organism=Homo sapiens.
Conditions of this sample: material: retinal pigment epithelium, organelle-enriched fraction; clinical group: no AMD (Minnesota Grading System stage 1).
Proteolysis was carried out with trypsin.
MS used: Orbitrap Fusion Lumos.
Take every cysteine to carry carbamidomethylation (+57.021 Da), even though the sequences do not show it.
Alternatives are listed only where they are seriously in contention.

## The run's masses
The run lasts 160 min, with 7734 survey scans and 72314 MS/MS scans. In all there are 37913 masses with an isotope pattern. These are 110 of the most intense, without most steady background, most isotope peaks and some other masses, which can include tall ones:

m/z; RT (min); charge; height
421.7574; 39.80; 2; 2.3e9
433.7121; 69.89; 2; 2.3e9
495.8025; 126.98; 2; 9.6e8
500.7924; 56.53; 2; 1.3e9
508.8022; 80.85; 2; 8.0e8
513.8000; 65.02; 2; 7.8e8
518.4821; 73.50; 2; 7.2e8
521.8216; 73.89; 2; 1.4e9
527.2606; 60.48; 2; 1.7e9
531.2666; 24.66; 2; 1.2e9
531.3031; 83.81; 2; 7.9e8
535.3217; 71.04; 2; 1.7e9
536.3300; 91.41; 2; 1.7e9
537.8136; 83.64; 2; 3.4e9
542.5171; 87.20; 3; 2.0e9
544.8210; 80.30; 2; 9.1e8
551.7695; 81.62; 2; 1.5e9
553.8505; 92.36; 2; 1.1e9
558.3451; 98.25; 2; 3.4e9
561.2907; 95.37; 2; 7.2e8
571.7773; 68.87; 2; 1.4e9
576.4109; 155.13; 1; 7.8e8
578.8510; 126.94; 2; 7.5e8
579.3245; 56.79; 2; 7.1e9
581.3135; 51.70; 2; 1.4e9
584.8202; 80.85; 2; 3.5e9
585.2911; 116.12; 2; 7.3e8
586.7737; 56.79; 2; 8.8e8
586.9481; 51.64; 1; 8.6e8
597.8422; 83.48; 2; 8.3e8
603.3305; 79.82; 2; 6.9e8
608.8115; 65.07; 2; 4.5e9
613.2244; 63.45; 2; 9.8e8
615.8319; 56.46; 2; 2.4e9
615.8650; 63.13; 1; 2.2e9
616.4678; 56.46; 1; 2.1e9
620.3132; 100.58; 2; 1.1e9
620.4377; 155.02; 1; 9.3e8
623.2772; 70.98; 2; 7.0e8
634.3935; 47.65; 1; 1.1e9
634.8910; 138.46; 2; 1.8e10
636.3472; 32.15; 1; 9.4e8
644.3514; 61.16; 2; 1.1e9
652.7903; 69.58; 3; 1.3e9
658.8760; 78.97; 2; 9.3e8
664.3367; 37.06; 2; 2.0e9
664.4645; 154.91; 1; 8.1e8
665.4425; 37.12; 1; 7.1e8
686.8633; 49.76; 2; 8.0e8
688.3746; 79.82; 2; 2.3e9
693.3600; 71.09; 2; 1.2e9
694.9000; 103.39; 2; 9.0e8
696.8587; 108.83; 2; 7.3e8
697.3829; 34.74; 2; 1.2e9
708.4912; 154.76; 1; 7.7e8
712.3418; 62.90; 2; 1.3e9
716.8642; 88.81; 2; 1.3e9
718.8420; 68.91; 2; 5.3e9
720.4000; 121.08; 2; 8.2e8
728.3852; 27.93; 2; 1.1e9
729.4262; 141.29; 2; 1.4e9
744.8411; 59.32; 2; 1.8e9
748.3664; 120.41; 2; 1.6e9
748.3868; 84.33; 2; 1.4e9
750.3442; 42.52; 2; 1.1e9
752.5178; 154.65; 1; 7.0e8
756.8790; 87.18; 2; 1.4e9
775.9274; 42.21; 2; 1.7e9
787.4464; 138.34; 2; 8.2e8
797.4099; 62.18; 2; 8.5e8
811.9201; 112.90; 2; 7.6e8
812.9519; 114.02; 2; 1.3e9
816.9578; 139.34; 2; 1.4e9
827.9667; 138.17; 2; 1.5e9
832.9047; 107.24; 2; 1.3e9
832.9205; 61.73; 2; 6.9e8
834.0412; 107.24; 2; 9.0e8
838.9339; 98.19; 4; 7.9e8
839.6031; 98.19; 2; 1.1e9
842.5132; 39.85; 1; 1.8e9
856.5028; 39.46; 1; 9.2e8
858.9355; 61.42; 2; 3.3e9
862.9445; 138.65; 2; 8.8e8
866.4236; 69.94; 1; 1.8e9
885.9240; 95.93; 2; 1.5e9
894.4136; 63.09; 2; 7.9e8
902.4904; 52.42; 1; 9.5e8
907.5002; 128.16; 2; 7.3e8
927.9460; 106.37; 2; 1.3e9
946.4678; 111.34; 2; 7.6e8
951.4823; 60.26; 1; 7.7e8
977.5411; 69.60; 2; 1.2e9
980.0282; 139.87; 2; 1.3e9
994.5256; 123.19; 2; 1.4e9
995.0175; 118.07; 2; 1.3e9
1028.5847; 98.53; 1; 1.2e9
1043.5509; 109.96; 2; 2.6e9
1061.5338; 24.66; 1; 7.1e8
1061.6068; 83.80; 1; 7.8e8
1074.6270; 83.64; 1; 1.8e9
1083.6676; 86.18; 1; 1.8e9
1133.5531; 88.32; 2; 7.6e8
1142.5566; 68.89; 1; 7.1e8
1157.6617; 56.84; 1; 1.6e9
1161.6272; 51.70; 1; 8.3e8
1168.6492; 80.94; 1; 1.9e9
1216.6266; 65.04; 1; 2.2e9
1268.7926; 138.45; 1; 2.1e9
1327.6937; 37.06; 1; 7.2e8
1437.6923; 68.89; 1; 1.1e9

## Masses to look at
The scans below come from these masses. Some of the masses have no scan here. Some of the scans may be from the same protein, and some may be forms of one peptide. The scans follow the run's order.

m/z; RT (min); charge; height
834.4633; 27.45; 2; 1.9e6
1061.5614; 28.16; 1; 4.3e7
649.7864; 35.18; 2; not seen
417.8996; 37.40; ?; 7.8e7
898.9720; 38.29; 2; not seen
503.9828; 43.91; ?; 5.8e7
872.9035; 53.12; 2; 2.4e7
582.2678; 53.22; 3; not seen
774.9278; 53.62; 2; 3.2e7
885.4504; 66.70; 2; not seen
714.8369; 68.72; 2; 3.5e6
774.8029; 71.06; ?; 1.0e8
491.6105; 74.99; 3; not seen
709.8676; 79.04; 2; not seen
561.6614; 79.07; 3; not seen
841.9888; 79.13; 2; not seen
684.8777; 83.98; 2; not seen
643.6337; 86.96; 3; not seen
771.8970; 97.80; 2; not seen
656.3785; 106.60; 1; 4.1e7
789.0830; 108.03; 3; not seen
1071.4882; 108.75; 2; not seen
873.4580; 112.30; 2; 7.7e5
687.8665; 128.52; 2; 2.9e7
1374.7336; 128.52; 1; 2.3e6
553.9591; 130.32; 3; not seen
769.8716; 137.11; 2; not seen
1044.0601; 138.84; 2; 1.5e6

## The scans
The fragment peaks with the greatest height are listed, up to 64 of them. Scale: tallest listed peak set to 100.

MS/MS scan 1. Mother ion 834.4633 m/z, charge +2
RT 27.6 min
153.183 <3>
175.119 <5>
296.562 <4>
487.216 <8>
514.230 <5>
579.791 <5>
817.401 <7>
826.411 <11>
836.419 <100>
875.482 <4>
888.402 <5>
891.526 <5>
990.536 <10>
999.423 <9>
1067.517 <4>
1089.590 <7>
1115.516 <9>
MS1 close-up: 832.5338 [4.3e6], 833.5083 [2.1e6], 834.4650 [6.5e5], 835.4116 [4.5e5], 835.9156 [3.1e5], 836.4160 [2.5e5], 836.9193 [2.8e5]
Annotation: nothing assigned
Top candidate: no peptide assigned

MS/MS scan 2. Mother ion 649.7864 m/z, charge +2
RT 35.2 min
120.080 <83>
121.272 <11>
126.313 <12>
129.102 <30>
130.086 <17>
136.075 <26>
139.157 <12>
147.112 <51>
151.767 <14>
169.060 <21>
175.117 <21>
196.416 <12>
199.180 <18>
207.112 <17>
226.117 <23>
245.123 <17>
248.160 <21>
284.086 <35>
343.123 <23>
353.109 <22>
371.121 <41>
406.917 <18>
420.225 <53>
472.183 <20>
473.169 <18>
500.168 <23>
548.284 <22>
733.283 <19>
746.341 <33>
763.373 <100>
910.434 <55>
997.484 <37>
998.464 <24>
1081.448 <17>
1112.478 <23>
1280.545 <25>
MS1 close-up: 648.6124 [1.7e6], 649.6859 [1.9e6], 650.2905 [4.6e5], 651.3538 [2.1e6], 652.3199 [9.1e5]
Annotation: 147.112 y1; 420.225 y3; 548.284 y4; 763.373 y6; 910.434 y7; 129.102 y1-H2O; 130.086 y1-NH3; 746.341 y6-NH3; 169.060 b2-H2O; 284.086 b3-H2O; 371.121 b4-H2O; 733.283 b7-H2O; 120.080 immonium F
Top candidate: EGDSFNTQCLK [99%]
Source protein: Trafficking protein particle complex subunit 12 (TRAPPC12, Q8WVT3)

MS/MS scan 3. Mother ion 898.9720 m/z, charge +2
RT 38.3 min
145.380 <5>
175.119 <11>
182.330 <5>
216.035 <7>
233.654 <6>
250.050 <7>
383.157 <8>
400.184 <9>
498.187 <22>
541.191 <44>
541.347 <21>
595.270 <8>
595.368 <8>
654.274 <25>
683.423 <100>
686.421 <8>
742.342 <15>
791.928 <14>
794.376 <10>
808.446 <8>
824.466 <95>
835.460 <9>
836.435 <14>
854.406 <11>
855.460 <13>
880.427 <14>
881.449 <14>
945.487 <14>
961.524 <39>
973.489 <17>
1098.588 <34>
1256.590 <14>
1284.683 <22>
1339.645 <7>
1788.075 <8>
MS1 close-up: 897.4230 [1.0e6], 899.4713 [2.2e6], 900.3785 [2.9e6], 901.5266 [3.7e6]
Annotation: 175.119 y1; 541.347 y5; 824.466 y8; 961.524 y9; 1098.588 y10; 1284.683 y12; 791.928 y15++; 400.184 b4; 836.435 b8; 973.489 b9; 383.157 b4-NH3; 945.487 a9
Top candidate: VDANISVHHPGEPLGVR [99%]
Source protein: Glutamyl-tRNA(Gln) amidotransferase subunit B, mitochondrial (GATB, O75879)

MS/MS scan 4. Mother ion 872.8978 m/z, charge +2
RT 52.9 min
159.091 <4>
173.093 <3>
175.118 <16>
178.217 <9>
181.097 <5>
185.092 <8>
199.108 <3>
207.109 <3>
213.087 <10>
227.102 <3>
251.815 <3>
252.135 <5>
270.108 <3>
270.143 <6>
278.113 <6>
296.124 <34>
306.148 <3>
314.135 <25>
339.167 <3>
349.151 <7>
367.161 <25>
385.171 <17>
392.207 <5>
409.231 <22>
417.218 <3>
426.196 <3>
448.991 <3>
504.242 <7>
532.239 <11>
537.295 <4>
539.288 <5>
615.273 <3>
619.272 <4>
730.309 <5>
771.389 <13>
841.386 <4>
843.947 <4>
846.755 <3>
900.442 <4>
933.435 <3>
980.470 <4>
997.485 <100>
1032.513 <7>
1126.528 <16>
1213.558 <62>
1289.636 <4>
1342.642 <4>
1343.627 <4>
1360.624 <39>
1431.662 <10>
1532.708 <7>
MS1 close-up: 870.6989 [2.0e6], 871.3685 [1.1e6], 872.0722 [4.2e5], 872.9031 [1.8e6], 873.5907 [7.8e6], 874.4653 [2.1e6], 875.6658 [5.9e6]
Annotation: 175.118 y1; 409.231 y3; 771.389 y6; 997.485 y8; 1126.528 y9; 1213.558 y10; 1360.624 y11; 1431.662 y12; 1532.708 y13; 213.087 b2; 314.135 b3; 385.171 b4; 532.239 b5; 619.272 b6; 392.207 y3-NH3; 296.124 b3-H2O; 367.161 b4-H2O; 730.309 b7-H2O; 185.092 a2; 504.242 a5; 173.093 TA internal; 181.097 PT-H2O internal; 199.108 PT internal; 227.102 EP internal; 252.135 PTA-H2O internal; 270.143 PTA internal
Top candidate: DPTAFSEPESFQPHR [99%]
Source protein: Sterol 26-hydroxylase, mitochondrial (CYP27A1, Q02318)

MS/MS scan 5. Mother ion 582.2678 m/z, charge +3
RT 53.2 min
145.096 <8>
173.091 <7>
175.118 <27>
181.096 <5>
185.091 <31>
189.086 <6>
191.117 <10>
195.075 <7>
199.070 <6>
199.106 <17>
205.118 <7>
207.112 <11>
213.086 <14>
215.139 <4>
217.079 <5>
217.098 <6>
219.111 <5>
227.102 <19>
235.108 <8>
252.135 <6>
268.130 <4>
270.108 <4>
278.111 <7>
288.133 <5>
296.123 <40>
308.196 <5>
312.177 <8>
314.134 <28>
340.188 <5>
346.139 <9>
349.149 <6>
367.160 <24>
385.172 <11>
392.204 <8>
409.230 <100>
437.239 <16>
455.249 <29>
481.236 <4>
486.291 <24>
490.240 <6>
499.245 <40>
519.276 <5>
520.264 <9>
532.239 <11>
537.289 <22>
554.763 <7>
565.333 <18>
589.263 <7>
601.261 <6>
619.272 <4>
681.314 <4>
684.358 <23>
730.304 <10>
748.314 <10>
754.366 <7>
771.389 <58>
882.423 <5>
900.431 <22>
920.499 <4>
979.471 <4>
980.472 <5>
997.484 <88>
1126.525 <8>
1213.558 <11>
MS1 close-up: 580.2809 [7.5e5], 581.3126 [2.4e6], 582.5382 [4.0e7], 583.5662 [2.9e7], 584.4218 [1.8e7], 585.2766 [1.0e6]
The same neutral mass as scan 4, in a different charge state and at about the same time. Shared peaks include scan 4's b5, b6, y1, y3, y6, y8, y9 and y10.
Annotation: 175.118 y1; 312.177 y2; 409.230 y3; 205.118 y3++; 537.289 y4; 684.358 y5; 771.389 y6; 900.431 y7; 997.484 y8; 499.245 y8++; 1126.525 y9; 1213.558 y10; 213.086 b2; 314.134 b3; 385.172 b4; 532.239 b5; 619.272 b6; 748.314 b7; 392.204 y3-NH3; 519.276 y4-H2O; 520.264 y4-NH3; 754.366 y6-NH3; 882.423 y7-H2O; 979.471 y8-H2O; 490.240 y8-H2O++; 554.763 y9-H2O++; 195.075 b2-H2O; 296.123 b3-H2O; 367.160 b4-H2O; 601.261 b6-H2O; 730.304 b7-H2O; 185.091 a2; 145.096 TA-CO internal; 173.091 TA internal; 181.096 PT-H2O internal; 191.117 AF-CO internal; 199.106 PT internal; 207.112 FS-CO internal; 217.098 FS-H2O internal; 219.111 AF internal; 227.102 EP internal; 235.108 FS internal; 589.263 PESFQ internal; 980.472 y8-H2O 13C
Top candidate: DPTAFSEPESFQPHR [95%]
Source protein: Sterol 26-hydroxylase, mitochondrial (CYP27A1, Q02318)

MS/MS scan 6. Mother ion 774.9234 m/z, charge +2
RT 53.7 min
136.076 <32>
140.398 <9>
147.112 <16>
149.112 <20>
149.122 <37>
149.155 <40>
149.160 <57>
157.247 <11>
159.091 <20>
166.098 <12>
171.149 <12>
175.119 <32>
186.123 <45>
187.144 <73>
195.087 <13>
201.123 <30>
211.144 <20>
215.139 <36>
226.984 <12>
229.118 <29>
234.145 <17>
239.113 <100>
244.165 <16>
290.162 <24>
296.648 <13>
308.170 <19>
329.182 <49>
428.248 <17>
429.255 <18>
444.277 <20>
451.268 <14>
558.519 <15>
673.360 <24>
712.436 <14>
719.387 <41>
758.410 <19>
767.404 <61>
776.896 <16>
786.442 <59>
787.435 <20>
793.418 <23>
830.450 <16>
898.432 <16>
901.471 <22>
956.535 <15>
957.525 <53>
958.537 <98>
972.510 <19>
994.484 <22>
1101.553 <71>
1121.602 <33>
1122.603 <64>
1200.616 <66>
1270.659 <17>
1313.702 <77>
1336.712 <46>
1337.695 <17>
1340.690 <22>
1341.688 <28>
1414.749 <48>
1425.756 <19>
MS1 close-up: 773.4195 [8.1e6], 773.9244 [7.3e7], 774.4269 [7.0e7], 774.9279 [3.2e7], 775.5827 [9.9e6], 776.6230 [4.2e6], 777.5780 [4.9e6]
Annotation: nothing assigned
Top candidate: unidentified

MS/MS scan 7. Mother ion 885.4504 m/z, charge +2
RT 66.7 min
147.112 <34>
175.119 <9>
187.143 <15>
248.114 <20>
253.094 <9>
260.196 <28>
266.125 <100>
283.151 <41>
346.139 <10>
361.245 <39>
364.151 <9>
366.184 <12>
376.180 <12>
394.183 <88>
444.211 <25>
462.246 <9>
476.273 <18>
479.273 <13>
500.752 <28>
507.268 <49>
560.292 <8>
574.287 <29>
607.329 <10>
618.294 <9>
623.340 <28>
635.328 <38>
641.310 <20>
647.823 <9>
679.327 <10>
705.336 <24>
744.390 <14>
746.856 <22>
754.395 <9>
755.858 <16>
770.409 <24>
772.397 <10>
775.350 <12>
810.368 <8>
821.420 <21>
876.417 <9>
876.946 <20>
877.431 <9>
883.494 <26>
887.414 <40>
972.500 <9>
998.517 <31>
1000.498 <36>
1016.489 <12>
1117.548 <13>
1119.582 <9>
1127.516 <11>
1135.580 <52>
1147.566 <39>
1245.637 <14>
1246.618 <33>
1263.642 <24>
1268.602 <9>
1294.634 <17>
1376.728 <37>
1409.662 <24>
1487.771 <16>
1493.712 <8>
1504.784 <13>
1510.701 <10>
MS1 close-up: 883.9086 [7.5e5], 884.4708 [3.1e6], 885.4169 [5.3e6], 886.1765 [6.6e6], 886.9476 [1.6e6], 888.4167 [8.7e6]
Annotation: 147.112 y1; 260.196 y2; 361.245 y3; 476.273 y4; 623.340 y5; 770.409 y6; 883.494 y7; 998.517 y8; 1135.580 y9; 1263.642 y10; 1376.728 y11; 1504.784 y12; 821.420 y13++; 266.125 b3; 394.183 b4; 507.268 b5; 635.328 b6; 887.414 b8; 444.211 b8++; 1000.498 b9; 500.752 b9++; 1147.566 b10; 574.287 b10++; 1294.634 b11; 647.823 b11++; 1409.662 b12; 705.336 b12++; 1510.701 b13; 755.858 b13++; 1245.637 y10-H2O; 1246.618 y10-NH3; 248.114 b3-H2O; 618.294 b6-NH3; 746.856 b13-H2O++; 479.273 a5; 607.329 a6; 972.500 a9; 876.946 prec-NH3++; 253.094 HD internal; 346.139 FDT-H2O internal; 364.151 FDT internal
Top candidate: AGHQLQHDLFFDTLK [99%]
Source protein: Glycine dehydrogenase (decarboxylating), mitochondrial (GLDC, P23378)

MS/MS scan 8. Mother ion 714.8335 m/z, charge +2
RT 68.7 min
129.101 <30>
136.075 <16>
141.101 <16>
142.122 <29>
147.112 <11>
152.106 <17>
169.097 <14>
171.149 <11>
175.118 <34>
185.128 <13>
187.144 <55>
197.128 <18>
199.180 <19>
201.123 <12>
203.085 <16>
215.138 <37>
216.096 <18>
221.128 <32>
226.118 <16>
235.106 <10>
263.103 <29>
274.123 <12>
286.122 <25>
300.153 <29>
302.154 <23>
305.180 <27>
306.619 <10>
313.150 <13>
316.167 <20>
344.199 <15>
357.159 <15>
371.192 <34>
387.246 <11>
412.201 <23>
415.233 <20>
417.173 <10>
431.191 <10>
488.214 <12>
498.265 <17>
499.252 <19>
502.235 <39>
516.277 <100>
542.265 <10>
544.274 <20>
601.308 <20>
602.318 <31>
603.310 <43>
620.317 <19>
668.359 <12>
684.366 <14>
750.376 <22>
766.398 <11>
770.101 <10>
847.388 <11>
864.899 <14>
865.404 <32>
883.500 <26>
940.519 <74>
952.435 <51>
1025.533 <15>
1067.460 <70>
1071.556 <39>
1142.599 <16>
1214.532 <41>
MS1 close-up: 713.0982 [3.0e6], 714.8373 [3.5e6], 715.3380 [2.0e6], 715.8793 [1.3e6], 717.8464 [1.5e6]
Annotation: 147.112 y1; 305.180 y3; 516.277 y5; 603.310 y6; 750.376 y7; 865.404 y8; 952.435 y9; 1067.460 y10; 1214.532 y11; 215.138 b2; 129.101 y1-H2O; 498.265 y5-H2O; 499.252 y5-NH3; 847.388 y8-H2O; 197.128 b2-H2O; 344.199 b3-H2O; 187.144 a2; 313.150 PNT internal
Top candidate: LTFDSS[+27.9949]FSPNTGK [90%]
Source protein: Non-selective voltage-gated ion channel VDAC1 (VDAC1, P21796)

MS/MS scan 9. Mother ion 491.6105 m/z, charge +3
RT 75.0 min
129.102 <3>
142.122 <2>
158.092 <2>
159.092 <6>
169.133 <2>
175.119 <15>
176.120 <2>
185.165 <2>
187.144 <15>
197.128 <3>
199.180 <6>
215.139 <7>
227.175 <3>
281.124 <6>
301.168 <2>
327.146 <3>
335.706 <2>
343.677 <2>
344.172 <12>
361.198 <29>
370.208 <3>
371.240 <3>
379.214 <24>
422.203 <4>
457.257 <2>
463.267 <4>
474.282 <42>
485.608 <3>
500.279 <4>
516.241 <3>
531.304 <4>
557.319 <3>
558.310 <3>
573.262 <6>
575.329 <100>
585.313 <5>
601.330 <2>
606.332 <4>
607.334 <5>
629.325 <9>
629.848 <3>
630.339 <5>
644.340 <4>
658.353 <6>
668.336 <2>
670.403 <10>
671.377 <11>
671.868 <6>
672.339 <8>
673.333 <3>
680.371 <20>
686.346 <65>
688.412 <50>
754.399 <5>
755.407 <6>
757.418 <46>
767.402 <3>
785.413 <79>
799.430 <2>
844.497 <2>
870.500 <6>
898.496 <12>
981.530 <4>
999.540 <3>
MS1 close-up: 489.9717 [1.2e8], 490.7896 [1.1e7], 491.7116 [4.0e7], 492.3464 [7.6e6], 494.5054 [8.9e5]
Annotation: 175.119 y1; 361.198 y2; 474.282 y3; 575.329 y4; 688.412 y5; 844.497 y7; 629.848 y10++; 680.371 y11++; 215.139 b2; 371.240 b3; 500.279 b4; 629.325 b5; 686.346 b6; 343.677 b6++; 785.413 b7; 898.496 b8; 999.540 b9; 158.092 y1-NH3; 344.172 y2-NH3; 457.257 y3-NH3; 557.319 y4-H2O; 670.403 y5-H2O; 335.706 y5-H2O++; 197.128 b2-H2O; 668.336 b6-H2O; 767.402 b7-H2O; 981.530 b9-H2O; 187.144 a2; 601.330 a5; 658.353 a6; 757.418 a7; 870.500 a8; 485.608 prec-H2O+++; 516.241 TREE internal; 159.092 immonium W; 176.120 y1 13C
Top candidate: ITREEGVLTLWR [99%]
Source protein: Mitochondrial 2-oxoglutarate/malate carrier protein (SLC25A11, Q02978)

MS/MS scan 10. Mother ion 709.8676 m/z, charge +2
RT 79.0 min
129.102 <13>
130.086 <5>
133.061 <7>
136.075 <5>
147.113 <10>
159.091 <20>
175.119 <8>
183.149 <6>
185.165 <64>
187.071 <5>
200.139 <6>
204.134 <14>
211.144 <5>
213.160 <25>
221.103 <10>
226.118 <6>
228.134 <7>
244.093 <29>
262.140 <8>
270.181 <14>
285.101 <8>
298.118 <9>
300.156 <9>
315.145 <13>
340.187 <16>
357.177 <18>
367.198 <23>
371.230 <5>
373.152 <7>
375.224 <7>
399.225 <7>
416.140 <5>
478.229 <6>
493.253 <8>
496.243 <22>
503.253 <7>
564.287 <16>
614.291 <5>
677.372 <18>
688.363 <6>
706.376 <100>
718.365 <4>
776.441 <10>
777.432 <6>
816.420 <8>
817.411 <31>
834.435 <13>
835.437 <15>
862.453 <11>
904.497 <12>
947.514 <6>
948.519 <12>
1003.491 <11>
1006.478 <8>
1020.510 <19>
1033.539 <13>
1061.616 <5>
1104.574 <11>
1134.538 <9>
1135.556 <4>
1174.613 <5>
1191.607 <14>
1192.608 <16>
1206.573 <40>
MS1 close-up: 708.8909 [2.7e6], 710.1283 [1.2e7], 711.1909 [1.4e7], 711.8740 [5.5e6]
Annotation: 147.113 y1; 204.134 y2; 367.198 y3; 496.243 y4; 706.376 y6; 834.435 y7; 1020.510 y8; 1206.573 y10; 213.160 b2; 270.181 b3; 399.225 b4; 129.102 y1-H2O; 130.086 y1-NH3; 478.229 y4-H2O; 688.363 y6-H2O; 816.420 y7-H2O; 817.411 y7-NH3; 1003.491 y8-NH3; 185.165 a2; 371.230 a4; 183.149 PI-CO internal; 187.071 GE internal; 211.144 PI internal; 226.118 QP internal; 300.156 LGE internal; 315.145 WQ internal; 340.187 PIE internal; 373.152 GEW internal; 503.253 PIEY internal; 136.075 immonium Y; 159.091 immonium W
Top candidate: VLGEWQPIEYGK [99%]
Source protein: Acyl-CoA 6-desaturase (FADS2, O95864)

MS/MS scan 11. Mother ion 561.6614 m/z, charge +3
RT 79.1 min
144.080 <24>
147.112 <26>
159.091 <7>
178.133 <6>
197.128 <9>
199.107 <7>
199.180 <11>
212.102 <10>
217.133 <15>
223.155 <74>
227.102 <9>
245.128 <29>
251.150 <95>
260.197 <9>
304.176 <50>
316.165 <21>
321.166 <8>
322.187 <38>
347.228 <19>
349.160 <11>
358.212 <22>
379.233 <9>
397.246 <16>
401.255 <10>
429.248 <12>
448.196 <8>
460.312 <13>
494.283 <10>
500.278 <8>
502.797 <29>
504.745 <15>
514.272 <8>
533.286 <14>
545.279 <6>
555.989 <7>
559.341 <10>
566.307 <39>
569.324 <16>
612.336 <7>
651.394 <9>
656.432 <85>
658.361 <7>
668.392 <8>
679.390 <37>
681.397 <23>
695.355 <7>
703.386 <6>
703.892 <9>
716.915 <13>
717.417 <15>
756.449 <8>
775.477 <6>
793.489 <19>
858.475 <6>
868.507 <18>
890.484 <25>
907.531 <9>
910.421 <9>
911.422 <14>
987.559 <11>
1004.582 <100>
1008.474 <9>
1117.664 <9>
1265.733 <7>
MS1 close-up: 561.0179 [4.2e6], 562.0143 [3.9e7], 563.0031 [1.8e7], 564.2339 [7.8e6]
Annotation: 147.112 y1; 260.197 y2; 347.228 y3; 460.312 y4; 656.432 y6; 793.489 y7; 397.246 y7++; 907.531 y8; 1004.582 y9; 502.797 y9++; 1117.664 y10; 559.341 y10++; 681.397 y12++; 716.915 y13++; 251.150 b2; 322.187 b3; 566.307 b5; 679.390 b6; 890.484 b8; 514.272 b9++; 612.336 b11++; 775.477 y7-H2O; 987.559 y9-NH3; 494.283 y9-NH3++; 304.176 b3-H2O; 703.386 b13-H2O++; 223.155 a2; 651.394 a6; 555.989 prec-NH3+++; 197.128 PV internal; 212.102 PN internal; 217.133 PF-CO internal; 245.128 PF internal; 316.165 APF internal; 349.160 PNH internal; 358.212 PFL internal; 429.248 LAPF internal; 545.279 PNHPV internal; 658.361 PNHPVI internal; 703.892 b13-H2O++ 13C; 717.417 y13++ 13C
Top candidate: HLAPFLPNHPVISLK [99%]
Source protein: Glycine dehydrogenase (decarboxylating), mitochondrial (GLDC, P23378)

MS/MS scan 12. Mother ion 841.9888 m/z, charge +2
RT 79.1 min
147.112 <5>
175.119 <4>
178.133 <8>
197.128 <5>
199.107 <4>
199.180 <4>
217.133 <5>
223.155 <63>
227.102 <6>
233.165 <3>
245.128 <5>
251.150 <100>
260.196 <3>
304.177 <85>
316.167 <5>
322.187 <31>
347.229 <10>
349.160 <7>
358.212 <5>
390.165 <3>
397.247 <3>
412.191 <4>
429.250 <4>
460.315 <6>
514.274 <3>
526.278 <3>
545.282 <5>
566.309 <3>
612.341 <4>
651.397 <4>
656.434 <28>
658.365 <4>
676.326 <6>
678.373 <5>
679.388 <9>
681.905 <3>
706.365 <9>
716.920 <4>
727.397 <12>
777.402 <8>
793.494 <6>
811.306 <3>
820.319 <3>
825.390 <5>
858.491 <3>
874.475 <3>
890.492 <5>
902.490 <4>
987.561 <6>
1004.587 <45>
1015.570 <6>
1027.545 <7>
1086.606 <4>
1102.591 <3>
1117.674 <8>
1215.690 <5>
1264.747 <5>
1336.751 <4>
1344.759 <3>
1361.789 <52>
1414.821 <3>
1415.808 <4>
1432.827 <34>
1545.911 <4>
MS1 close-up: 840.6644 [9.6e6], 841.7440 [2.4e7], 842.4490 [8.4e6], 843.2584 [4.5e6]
Same neutral mass as scan 11, in a different charge state and at about the same time. Shared peaks include that scan's y3, y4, y6, y7, y7++, y9, y10 and y13++.
Annotation: 147.112 y1; 260.196 y2; 347.229 y3; 460.315 y4; 656.434 y6; 793.494 y7; 397.247 y7++; 1004.587 y9; 1117.674 y10; 1264.747 y11; 1361.789 y12; 1432.827 y13; 716.920 y13++; 1545.911 y14; 251.150 b2; 322.187 b3; 566.309 b5; 679.388 b6; 890.492 b8; 1027.545 b9; 514.274 b9++; 612.341 b11++; 1336.751 b12; 987.561 y9-NH3; 1344.759 y12-NH3; 1414.821 y13-H2O; 1415.808 y13-NH3; 304.177 b3-H2O; 223.155 a2; 651.397 a6; 197.128 PV internal; 217.133 PF-CO internal; 245.128 PF internal; 316.167 APF internal; 349.160 PNH internal; 358.212 PFL internal; 429.250 LAPF internal; 545.282 PNHPV internal; 658.365 PNHPVI internal; 706.365 PFLPNH internal
Top candidate: HLAPFLPNHPVISLK [99%]
Source protein: Glycine dehydrogenase (decarboxylating), mitochondrial (GLDC, P23378)

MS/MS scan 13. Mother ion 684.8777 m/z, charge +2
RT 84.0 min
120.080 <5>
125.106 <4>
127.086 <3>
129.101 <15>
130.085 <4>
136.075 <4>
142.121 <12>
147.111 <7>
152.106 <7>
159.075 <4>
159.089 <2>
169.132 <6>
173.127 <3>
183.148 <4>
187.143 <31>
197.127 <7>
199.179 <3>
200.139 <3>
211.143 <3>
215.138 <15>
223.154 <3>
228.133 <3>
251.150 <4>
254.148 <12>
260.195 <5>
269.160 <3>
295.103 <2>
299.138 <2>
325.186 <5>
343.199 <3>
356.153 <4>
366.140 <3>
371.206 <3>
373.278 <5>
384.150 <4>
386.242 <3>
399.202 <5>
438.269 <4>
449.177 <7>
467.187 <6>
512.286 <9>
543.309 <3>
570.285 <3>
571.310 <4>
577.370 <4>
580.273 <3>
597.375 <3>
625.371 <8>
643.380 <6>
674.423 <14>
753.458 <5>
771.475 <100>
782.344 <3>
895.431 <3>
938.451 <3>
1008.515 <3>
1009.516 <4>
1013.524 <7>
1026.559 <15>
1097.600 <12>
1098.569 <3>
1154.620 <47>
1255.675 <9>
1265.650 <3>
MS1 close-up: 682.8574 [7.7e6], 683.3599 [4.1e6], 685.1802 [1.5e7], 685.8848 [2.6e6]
Annotation: 147.111 y1; 260.195 y2; 373.278 y3; 577.370 y5; 674.423 y6; 771.475 y7; 386.242 y7++; 1026.559 y10; 1097.600 y11; 1154.620 y12; 1255.675 y13; 215.138 b2; 343.199 b4; 129.101 y1-H2O; 130.085 y1-NH3; 1009.516 y10-NH3; 197.127 b2-H2O; 254.148 b3-H2O; 325.186 b4-H2O; 580.273 b7-H2O; 187.143 a2; 159.075 TG internal; 399.202 PPGF internal; 512.286 PPGFL internal; 625.371 PPGFLL internal; 120.080 immonium F
Top candidate: LTGAD[-18.0106]GTPPGFLLK [60%]; or LTGADGT[-18.0106]PPGFLLK [25%]
These differ only in where the modification sits.
Source protein: Mitochondrial 2-oxoglutarate/malate carrier protein (SLC25A11, Q02978)

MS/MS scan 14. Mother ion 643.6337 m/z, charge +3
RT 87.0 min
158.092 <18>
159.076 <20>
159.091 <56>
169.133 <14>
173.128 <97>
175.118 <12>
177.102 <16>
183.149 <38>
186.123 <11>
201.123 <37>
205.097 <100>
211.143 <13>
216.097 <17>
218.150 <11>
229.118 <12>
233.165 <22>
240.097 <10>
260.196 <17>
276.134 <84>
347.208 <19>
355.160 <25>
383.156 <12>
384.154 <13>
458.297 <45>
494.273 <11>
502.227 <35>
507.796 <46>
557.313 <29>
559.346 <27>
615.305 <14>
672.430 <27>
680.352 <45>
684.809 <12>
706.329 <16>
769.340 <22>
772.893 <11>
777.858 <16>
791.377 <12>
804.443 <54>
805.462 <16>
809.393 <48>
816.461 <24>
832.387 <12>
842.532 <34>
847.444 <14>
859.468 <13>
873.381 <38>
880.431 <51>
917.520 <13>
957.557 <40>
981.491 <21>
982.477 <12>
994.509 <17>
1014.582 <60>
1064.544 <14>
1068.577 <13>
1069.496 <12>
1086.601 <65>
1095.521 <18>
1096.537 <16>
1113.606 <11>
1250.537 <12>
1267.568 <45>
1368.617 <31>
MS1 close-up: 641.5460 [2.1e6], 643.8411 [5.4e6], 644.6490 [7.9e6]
Annotation: 260.196 y2; 494.273 y4; 680.352 y5; 809.393 y6; 880.431 y7; 1095.521 y9; 1267.568 y11; 1368.617 y12; 684.809 y12++; 777.858 y13++; 205.097 b2; 276.134 b3; 791.377 y6-H2O; 1250.537 y11-NH3; 769.340 y13-NH3++; 177.102 a2; 159.091 immonium W
Top candidate: FGAVWTGDNTAEWD[-18.0106]HLK [85%]
Source protein: Neutral alpha-glucosidase AB (GANAB, Q14697)

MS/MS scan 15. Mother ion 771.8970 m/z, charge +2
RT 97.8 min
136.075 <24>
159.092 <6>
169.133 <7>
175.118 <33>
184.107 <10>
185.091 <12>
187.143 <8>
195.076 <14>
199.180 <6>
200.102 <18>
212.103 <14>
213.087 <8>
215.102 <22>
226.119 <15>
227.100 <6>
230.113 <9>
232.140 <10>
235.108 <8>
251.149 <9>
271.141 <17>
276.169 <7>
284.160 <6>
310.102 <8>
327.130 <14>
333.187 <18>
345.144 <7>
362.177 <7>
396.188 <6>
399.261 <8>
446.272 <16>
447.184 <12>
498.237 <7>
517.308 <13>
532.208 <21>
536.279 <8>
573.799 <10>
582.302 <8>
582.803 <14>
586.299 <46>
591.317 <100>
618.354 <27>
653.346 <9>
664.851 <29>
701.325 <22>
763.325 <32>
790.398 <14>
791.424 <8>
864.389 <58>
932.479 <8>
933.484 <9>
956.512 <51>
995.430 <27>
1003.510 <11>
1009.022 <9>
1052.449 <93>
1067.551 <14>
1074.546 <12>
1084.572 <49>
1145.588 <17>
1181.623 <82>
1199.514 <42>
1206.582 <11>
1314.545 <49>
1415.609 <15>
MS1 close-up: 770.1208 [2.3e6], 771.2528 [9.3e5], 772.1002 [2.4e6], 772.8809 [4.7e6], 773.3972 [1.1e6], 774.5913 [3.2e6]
Annotation: 175.118 y1; 232.140 y2; 333.187 y3; 446.272 y4; 517.308 y5; 618.354 y6; 956.512 y9; 1084.572 y10; 1181.623 y11; 591.317 y11++; 664.851 y12++; 215.102 b2; 1067.551 y10-NH3; 582.803 y11-NH3++; 399.261 LTAL internal
Top candidate: VDFPQD[-18.0106]QLTALTGR [85%]
Source protein: Malate dehydrogenase, mitochondrial (MDH2, P40926)

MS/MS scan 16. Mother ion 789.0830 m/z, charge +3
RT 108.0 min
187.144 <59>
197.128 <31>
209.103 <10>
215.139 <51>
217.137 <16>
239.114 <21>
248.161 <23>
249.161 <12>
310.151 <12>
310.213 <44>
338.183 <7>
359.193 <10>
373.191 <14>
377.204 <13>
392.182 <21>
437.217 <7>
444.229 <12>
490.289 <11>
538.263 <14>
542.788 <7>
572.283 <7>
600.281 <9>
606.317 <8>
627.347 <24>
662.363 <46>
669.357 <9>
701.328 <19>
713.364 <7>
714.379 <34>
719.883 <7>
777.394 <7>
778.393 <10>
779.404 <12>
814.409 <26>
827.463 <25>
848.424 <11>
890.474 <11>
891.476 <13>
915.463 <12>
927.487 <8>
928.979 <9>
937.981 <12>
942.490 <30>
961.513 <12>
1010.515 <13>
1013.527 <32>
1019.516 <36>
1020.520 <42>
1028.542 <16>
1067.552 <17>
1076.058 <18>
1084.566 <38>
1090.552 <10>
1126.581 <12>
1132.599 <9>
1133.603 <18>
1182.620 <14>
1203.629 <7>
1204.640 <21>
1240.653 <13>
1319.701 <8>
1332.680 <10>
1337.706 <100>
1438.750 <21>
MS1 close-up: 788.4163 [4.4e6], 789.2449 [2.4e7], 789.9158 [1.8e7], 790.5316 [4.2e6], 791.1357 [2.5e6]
Annotation: 248.161 y2; 377.204 y3; 490.289 y4; 627.347 y5; 714.379 y6; 827.463 y7; 942.490 y8; 1013.527 y9; 1084.566 y10; 542.788 y10++; 1240.653 y12; 1337.706 y13; 669.357 y13++; 1438.750 y14; 719.883 y14++; 937.981 y18++; 1019.516 y19++; 1076.058 y20++; 1126.581 y21++; 215.139 b2; 606.317 b5; 927.487 b8; 1028.542 b9; 1182.620 b11; 359.193 y3-H2O; 1319.701 y13-H2O; 779.404 y15-H2O++; 928.979 y18-H2O++; 197.128 b2-H2O; 310.213 b3-H2O; 187.144 a2; 209.103 AH internal; 239.114 HT internal; 310.151 AHT internal; 392.182 LYD internal; 437.217 DIAH internal
Top candidate: LTLYDIAHTPGVAADLSHIETK [99%]
Source protein: Malate dehydrogenase, mitochondrial (MDH2, P40926)
Probably co-isolated: MIQALELDPNLYR (2+), giving 338.183 y2; 373.191 b3; 444.229 b4; 662.363 y5; 777.394 y6; 890.474 y7; 1132.599 y9

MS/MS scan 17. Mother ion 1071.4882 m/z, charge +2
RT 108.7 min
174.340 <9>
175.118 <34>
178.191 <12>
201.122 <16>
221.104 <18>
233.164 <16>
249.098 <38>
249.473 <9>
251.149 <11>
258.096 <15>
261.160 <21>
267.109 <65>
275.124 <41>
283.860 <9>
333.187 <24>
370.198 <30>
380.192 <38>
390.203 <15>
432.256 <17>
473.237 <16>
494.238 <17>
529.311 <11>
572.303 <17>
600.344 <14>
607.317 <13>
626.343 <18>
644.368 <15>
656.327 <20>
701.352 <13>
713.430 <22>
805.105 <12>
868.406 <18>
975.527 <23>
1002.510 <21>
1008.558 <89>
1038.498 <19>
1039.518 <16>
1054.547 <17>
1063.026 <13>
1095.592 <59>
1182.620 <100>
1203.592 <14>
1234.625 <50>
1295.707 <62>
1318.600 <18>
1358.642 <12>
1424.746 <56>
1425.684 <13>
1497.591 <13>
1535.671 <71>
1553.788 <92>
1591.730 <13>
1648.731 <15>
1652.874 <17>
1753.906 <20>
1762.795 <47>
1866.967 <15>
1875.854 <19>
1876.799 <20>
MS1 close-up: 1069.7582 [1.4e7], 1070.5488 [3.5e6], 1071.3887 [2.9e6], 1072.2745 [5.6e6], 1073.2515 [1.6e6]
Annotation: 175.118 y1; 529.311 y5; 600.344 y6; 713.430 y7; 975.527 y9; 1203.592 y11; 1318.600 y12; 1535.671 y14; 1648.731 y15; 1762.795 y16; 1875.854 y17; 267.109 b2; 380.192 b3; 494.238 b4; 607.317 b5; 1054.547 y10-H2O; 249.098 b2-H2O
Top candidate: EHINLGCDMD[-18.0106]FDIAGPSIR [80%]
Source protein: Non-selective voltage-gated ion channel VDAC1 (VDAC1, P21796), if the peptide is right

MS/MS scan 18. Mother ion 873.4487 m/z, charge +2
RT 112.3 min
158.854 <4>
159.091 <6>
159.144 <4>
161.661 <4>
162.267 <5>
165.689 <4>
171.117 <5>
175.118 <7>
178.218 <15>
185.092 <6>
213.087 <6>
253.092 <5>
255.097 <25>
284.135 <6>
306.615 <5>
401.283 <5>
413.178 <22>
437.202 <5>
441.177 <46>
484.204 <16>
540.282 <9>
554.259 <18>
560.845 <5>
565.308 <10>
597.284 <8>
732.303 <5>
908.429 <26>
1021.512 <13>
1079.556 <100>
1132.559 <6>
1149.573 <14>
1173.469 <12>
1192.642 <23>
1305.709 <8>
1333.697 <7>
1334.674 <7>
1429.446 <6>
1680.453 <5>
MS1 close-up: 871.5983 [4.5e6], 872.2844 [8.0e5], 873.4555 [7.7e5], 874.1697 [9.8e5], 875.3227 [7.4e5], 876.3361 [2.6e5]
Annotation: 175.118 y1; 401.283 y3; 1079.556 y9; 540.282 y9++; 1192.642 y10; 1305.709 y11; 255.097 b2; 441.177 b3; 554.259 b4; 413.178 a3; 185.092 PS internal; 159.091 immonium W
Top candidate: [+27.9949]-EPWLLPSQHNDIIR [40%]
Source protein: Neutral alpha-glucosidase AB (GANAB, Q14697), if the peptide is right

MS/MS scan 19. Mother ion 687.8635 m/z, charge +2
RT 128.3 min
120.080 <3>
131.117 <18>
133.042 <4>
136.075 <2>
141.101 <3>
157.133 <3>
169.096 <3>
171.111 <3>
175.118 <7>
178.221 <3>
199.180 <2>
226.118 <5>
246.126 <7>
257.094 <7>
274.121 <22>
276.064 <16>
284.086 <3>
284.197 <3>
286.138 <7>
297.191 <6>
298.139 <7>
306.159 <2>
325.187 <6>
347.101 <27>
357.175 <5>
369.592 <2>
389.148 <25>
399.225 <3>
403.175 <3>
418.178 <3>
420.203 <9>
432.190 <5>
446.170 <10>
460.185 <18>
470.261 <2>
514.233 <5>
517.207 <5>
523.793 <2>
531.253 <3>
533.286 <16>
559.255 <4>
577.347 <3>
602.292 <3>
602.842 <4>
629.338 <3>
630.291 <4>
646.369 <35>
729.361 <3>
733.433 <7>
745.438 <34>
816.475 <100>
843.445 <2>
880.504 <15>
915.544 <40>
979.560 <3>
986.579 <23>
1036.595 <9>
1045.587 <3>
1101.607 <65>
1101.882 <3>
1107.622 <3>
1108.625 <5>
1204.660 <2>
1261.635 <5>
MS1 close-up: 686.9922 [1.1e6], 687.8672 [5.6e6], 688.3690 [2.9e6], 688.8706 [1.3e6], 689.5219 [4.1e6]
Annotation: 175.118 y1; 306.159 y2; 420.203 y3; 533.286 y4; 646.369 y5; 745.438 y6; 816.475 y7; 915.544 y8; 986.579 y9; 1101.607 y10; 1261.635 y11; 274.121 b2; 389.148 b3; 460.185 b4; 559.255 b5; 630.291 b6; 729.361 b7; 403.175 y3-NH3; 629.338 y5-NH3; 246.126 a2; 432.190 a4; 602.292 a6; 171.111 AV internal; 276.064 CD internal; 284.197 AVL internal; 286.138 DAV internal; 347.101 CDA internal; 357.175 DAVA internal; 446.170 CDAV internal; 133.042 immonium C(cam)
Top candidate: LCDAVAVLLNMR [99%]
Source protein: Lanosterol synthase (LSS, P48449)

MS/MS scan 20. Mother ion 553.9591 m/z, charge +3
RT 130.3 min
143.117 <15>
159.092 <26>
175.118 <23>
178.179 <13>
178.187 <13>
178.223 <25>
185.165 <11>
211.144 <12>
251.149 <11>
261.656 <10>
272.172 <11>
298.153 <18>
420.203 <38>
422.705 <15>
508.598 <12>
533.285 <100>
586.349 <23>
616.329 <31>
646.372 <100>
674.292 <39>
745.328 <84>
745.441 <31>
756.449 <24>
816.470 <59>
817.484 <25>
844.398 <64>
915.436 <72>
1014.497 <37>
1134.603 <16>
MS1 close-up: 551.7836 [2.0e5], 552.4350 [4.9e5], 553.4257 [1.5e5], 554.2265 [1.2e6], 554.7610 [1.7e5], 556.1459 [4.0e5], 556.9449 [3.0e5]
Relative to scan 19, this peptide measures about 285.14 Da heavier. The peaks in common include that scan's y1, y3, y4, y5, y6 and y7. Shifted by that mass: that scan's b3 to 674.292 (b5 here), b4 to 745.328 (b6 here), b5 to 844.398 (b7 here), b6 to 915.436 (b8 here), b7 to 1014.497 (b9 here).
Annotation: 175.118 y1; 420.203 y3; 533.285 y4; 646.372 y5; 745.441 y6; 816.470 y7; 674.292 b5; 745.328 b6; 844.398 b7; 422.705 b7++; 915.436 b8; 1014.497 b9
Top candidate: ERLCDAVAVLLNMR [99%]
Source protein: Lanosterol synthase (LSS, P48449)

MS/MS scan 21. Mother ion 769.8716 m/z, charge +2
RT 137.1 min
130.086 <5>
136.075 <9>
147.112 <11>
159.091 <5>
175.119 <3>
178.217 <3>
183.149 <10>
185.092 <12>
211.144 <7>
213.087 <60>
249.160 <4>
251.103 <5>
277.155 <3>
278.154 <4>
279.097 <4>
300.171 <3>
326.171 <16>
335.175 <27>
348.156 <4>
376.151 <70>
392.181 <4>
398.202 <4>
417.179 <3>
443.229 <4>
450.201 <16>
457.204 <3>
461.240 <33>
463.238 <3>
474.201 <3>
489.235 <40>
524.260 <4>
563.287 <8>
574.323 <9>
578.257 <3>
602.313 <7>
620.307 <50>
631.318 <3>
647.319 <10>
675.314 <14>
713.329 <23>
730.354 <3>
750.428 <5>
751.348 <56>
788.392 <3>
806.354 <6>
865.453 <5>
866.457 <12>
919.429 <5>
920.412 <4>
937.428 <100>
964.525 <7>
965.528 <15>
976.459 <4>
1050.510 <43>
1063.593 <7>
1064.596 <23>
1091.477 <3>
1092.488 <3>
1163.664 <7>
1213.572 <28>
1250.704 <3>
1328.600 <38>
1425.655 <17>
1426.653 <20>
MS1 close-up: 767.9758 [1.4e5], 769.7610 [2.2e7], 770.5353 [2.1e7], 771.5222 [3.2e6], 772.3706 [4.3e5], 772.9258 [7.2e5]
Annotation: 147.112 y1; 278.154 y2; 335.175 y3; 450.201 y4; 563.287 y5; 620.307 y6; 751.348 y7; 937.428 y8; 1050.510 y9; 1213.572 y10; 1328.600 y11; 1425.655 y12; 713.329 y12++; 211.144 b2; 326.171 b3; 489.235 b4; 602.313 b5; 788.392 b6; 919.429 b7; 976.459 b8; 130.086 y1-NH3; 183.149 a2; 461.240 a4; 574.323 a5; 185.092 PD-CO internal; 213.087 PD internal; 249.160 YL-CO internal; 251.103 DY-CO internal; 277.155 YL internal; 279.097 DY internal; 300.171 LW internal; 376.151 PDY internal; 392.181 DYL internal; 417.179 MGLD internal; 578.257 DYLW internal; 675.314 PDYLW internal; 806.354 PDYLWM internal; 136.075 immonium Y; 159.091 immonium W; 1426.653 y12 13C
Top candidate: IPDYLWMGLDGMK [99%]
Source protein: Lanosterol synthase (LSS, P48449)
Probably co-isolated: GSSGSVVVDLLYWR (2+), giving 175.119 y1; 524.260 y3; 750.428 y5; 865.453 y6; 964.525 y7; 1063.593 y8

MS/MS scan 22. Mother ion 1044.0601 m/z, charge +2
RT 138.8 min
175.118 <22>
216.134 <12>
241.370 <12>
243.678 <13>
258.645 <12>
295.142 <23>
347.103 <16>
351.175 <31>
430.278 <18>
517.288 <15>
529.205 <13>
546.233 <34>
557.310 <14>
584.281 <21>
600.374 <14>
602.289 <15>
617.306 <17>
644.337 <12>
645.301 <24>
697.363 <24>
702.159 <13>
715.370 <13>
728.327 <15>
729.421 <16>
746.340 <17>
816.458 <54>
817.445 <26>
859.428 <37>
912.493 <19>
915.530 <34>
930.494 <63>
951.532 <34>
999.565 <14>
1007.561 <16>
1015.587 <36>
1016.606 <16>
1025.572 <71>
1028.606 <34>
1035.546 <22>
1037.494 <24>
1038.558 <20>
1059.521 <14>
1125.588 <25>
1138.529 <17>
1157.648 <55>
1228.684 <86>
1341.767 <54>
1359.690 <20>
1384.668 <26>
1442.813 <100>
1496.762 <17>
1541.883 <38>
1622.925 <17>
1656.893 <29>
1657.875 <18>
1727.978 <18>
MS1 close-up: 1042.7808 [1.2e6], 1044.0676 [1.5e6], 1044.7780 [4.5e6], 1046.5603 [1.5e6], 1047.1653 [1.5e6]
Annotation: 175.118 y1; 430.278 y4; 729.421 y7; 816.458 y8; 915.530 y9; 1028.606 y10; 1157.648 y11; 1228.684 y12; 1341.767 y13; 1442.813 y14; 1541.883 y15; 1656.893 y16; 1727.978 y17; 546.233 b5; 645.301 b6; 746.340 b7; 859.428 b8; 1059.521 b10; 529.205 b5-NH3; 728.327 b7-H2O; 617.306 a6; 1035.546 prec-NH3++; 347.103 CAD internal
Top candidate: KACADVTLAELVSGLEVVGR [99%]
Source protein: Guanine nucleotide-binding protein G(I)/G(S)/G(T) subunit beta-3 (GNB3, P16520)

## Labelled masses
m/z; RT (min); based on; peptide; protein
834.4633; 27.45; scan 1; no label; -
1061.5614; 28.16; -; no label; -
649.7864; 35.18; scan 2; EGDSFNTQCLK; TRAPPC12
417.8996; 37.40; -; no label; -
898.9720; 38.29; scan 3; VDANISVHHPGEPLGVR; GATB
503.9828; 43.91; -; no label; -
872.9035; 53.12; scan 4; DPTAFSEPESFQPHR; CYP27A1
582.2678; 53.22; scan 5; DPTAFSEPESFQPHR; CYP27A1
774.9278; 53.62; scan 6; no label; -
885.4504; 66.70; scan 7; AGHQLQHDLFFDTLK; GLDC
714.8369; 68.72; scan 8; LTFDSS[+27.9949]FSPNTGK; VDAC1
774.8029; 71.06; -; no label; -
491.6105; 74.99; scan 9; ITREEGVLTLWR; SLC25A11
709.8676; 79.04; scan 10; VLGEWQPIEYGK; FADS2
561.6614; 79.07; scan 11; HLAPFLPNHPVISLK; GLDC
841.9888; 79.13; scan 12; HLAPFLPNHPVISLK; GLDC
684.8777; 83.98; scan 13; LTGAD[-18.0106]GTPPGFLLK (site uncertain); SLC25A11
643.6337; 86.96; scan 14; FGAVWTGDNTAEWD[-18.0106]HLK; GANAB
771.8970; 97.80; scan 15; VDFPQD[-18.0106]QLTALTGR; MDH2
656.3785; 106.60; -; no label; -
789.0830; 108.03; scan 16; LTLYDIAHTPGVAADLSHIETK; MDH2
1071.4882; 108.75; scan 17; EHINLGCDMD[-18.0106]FDIAGPSIR (uncertain); VDAC1, if the peptide is right
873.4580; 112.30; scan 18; [+27.9949]-EPWLLPSQHNDIIR (only a guess); GANAB, if the peptide is right
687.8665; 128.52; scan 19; LCDAVAVLLNMR; LSS
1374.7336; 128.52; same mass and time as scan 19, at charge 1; LCDAVAVLLNMR; LSS
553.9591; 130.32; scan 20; ERLCDAVAVLLNMR; LSS
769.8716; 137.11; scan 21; IPDYLWMGLDGMK; LSS
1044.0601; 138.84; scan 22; KACADVTLAELVSGLEVVGR; GNB3

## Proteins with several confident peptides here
- Scans 7, 11 and 12: 2 peptides of Glycine dehydrogenase (decarboxylating), mitochondrial (GLDC, P23378). These scans cover residues 425-439 and 775-789 of its 1020 residues.
- Scans 9 and 13: 2 peptides of Mitochondrial 2-oxoglutarate/malate carrier protein (SLC25A11, Q02978). These scans cover residues 109-122 and 171-182 of its 314 residues.
- Scans 15 and 16: 2 peptides of Malate dehydrogenase, mitochondrial (MDH2, P40926). These scans cover residues 53-74 and 216-229 of its 338 residues.
- Scans 19, 20 and 21: 3 peptides of Lanosterol synthase (LSS, P48449). These scans cover residues 365-377 and 481-494 of its 732 residues.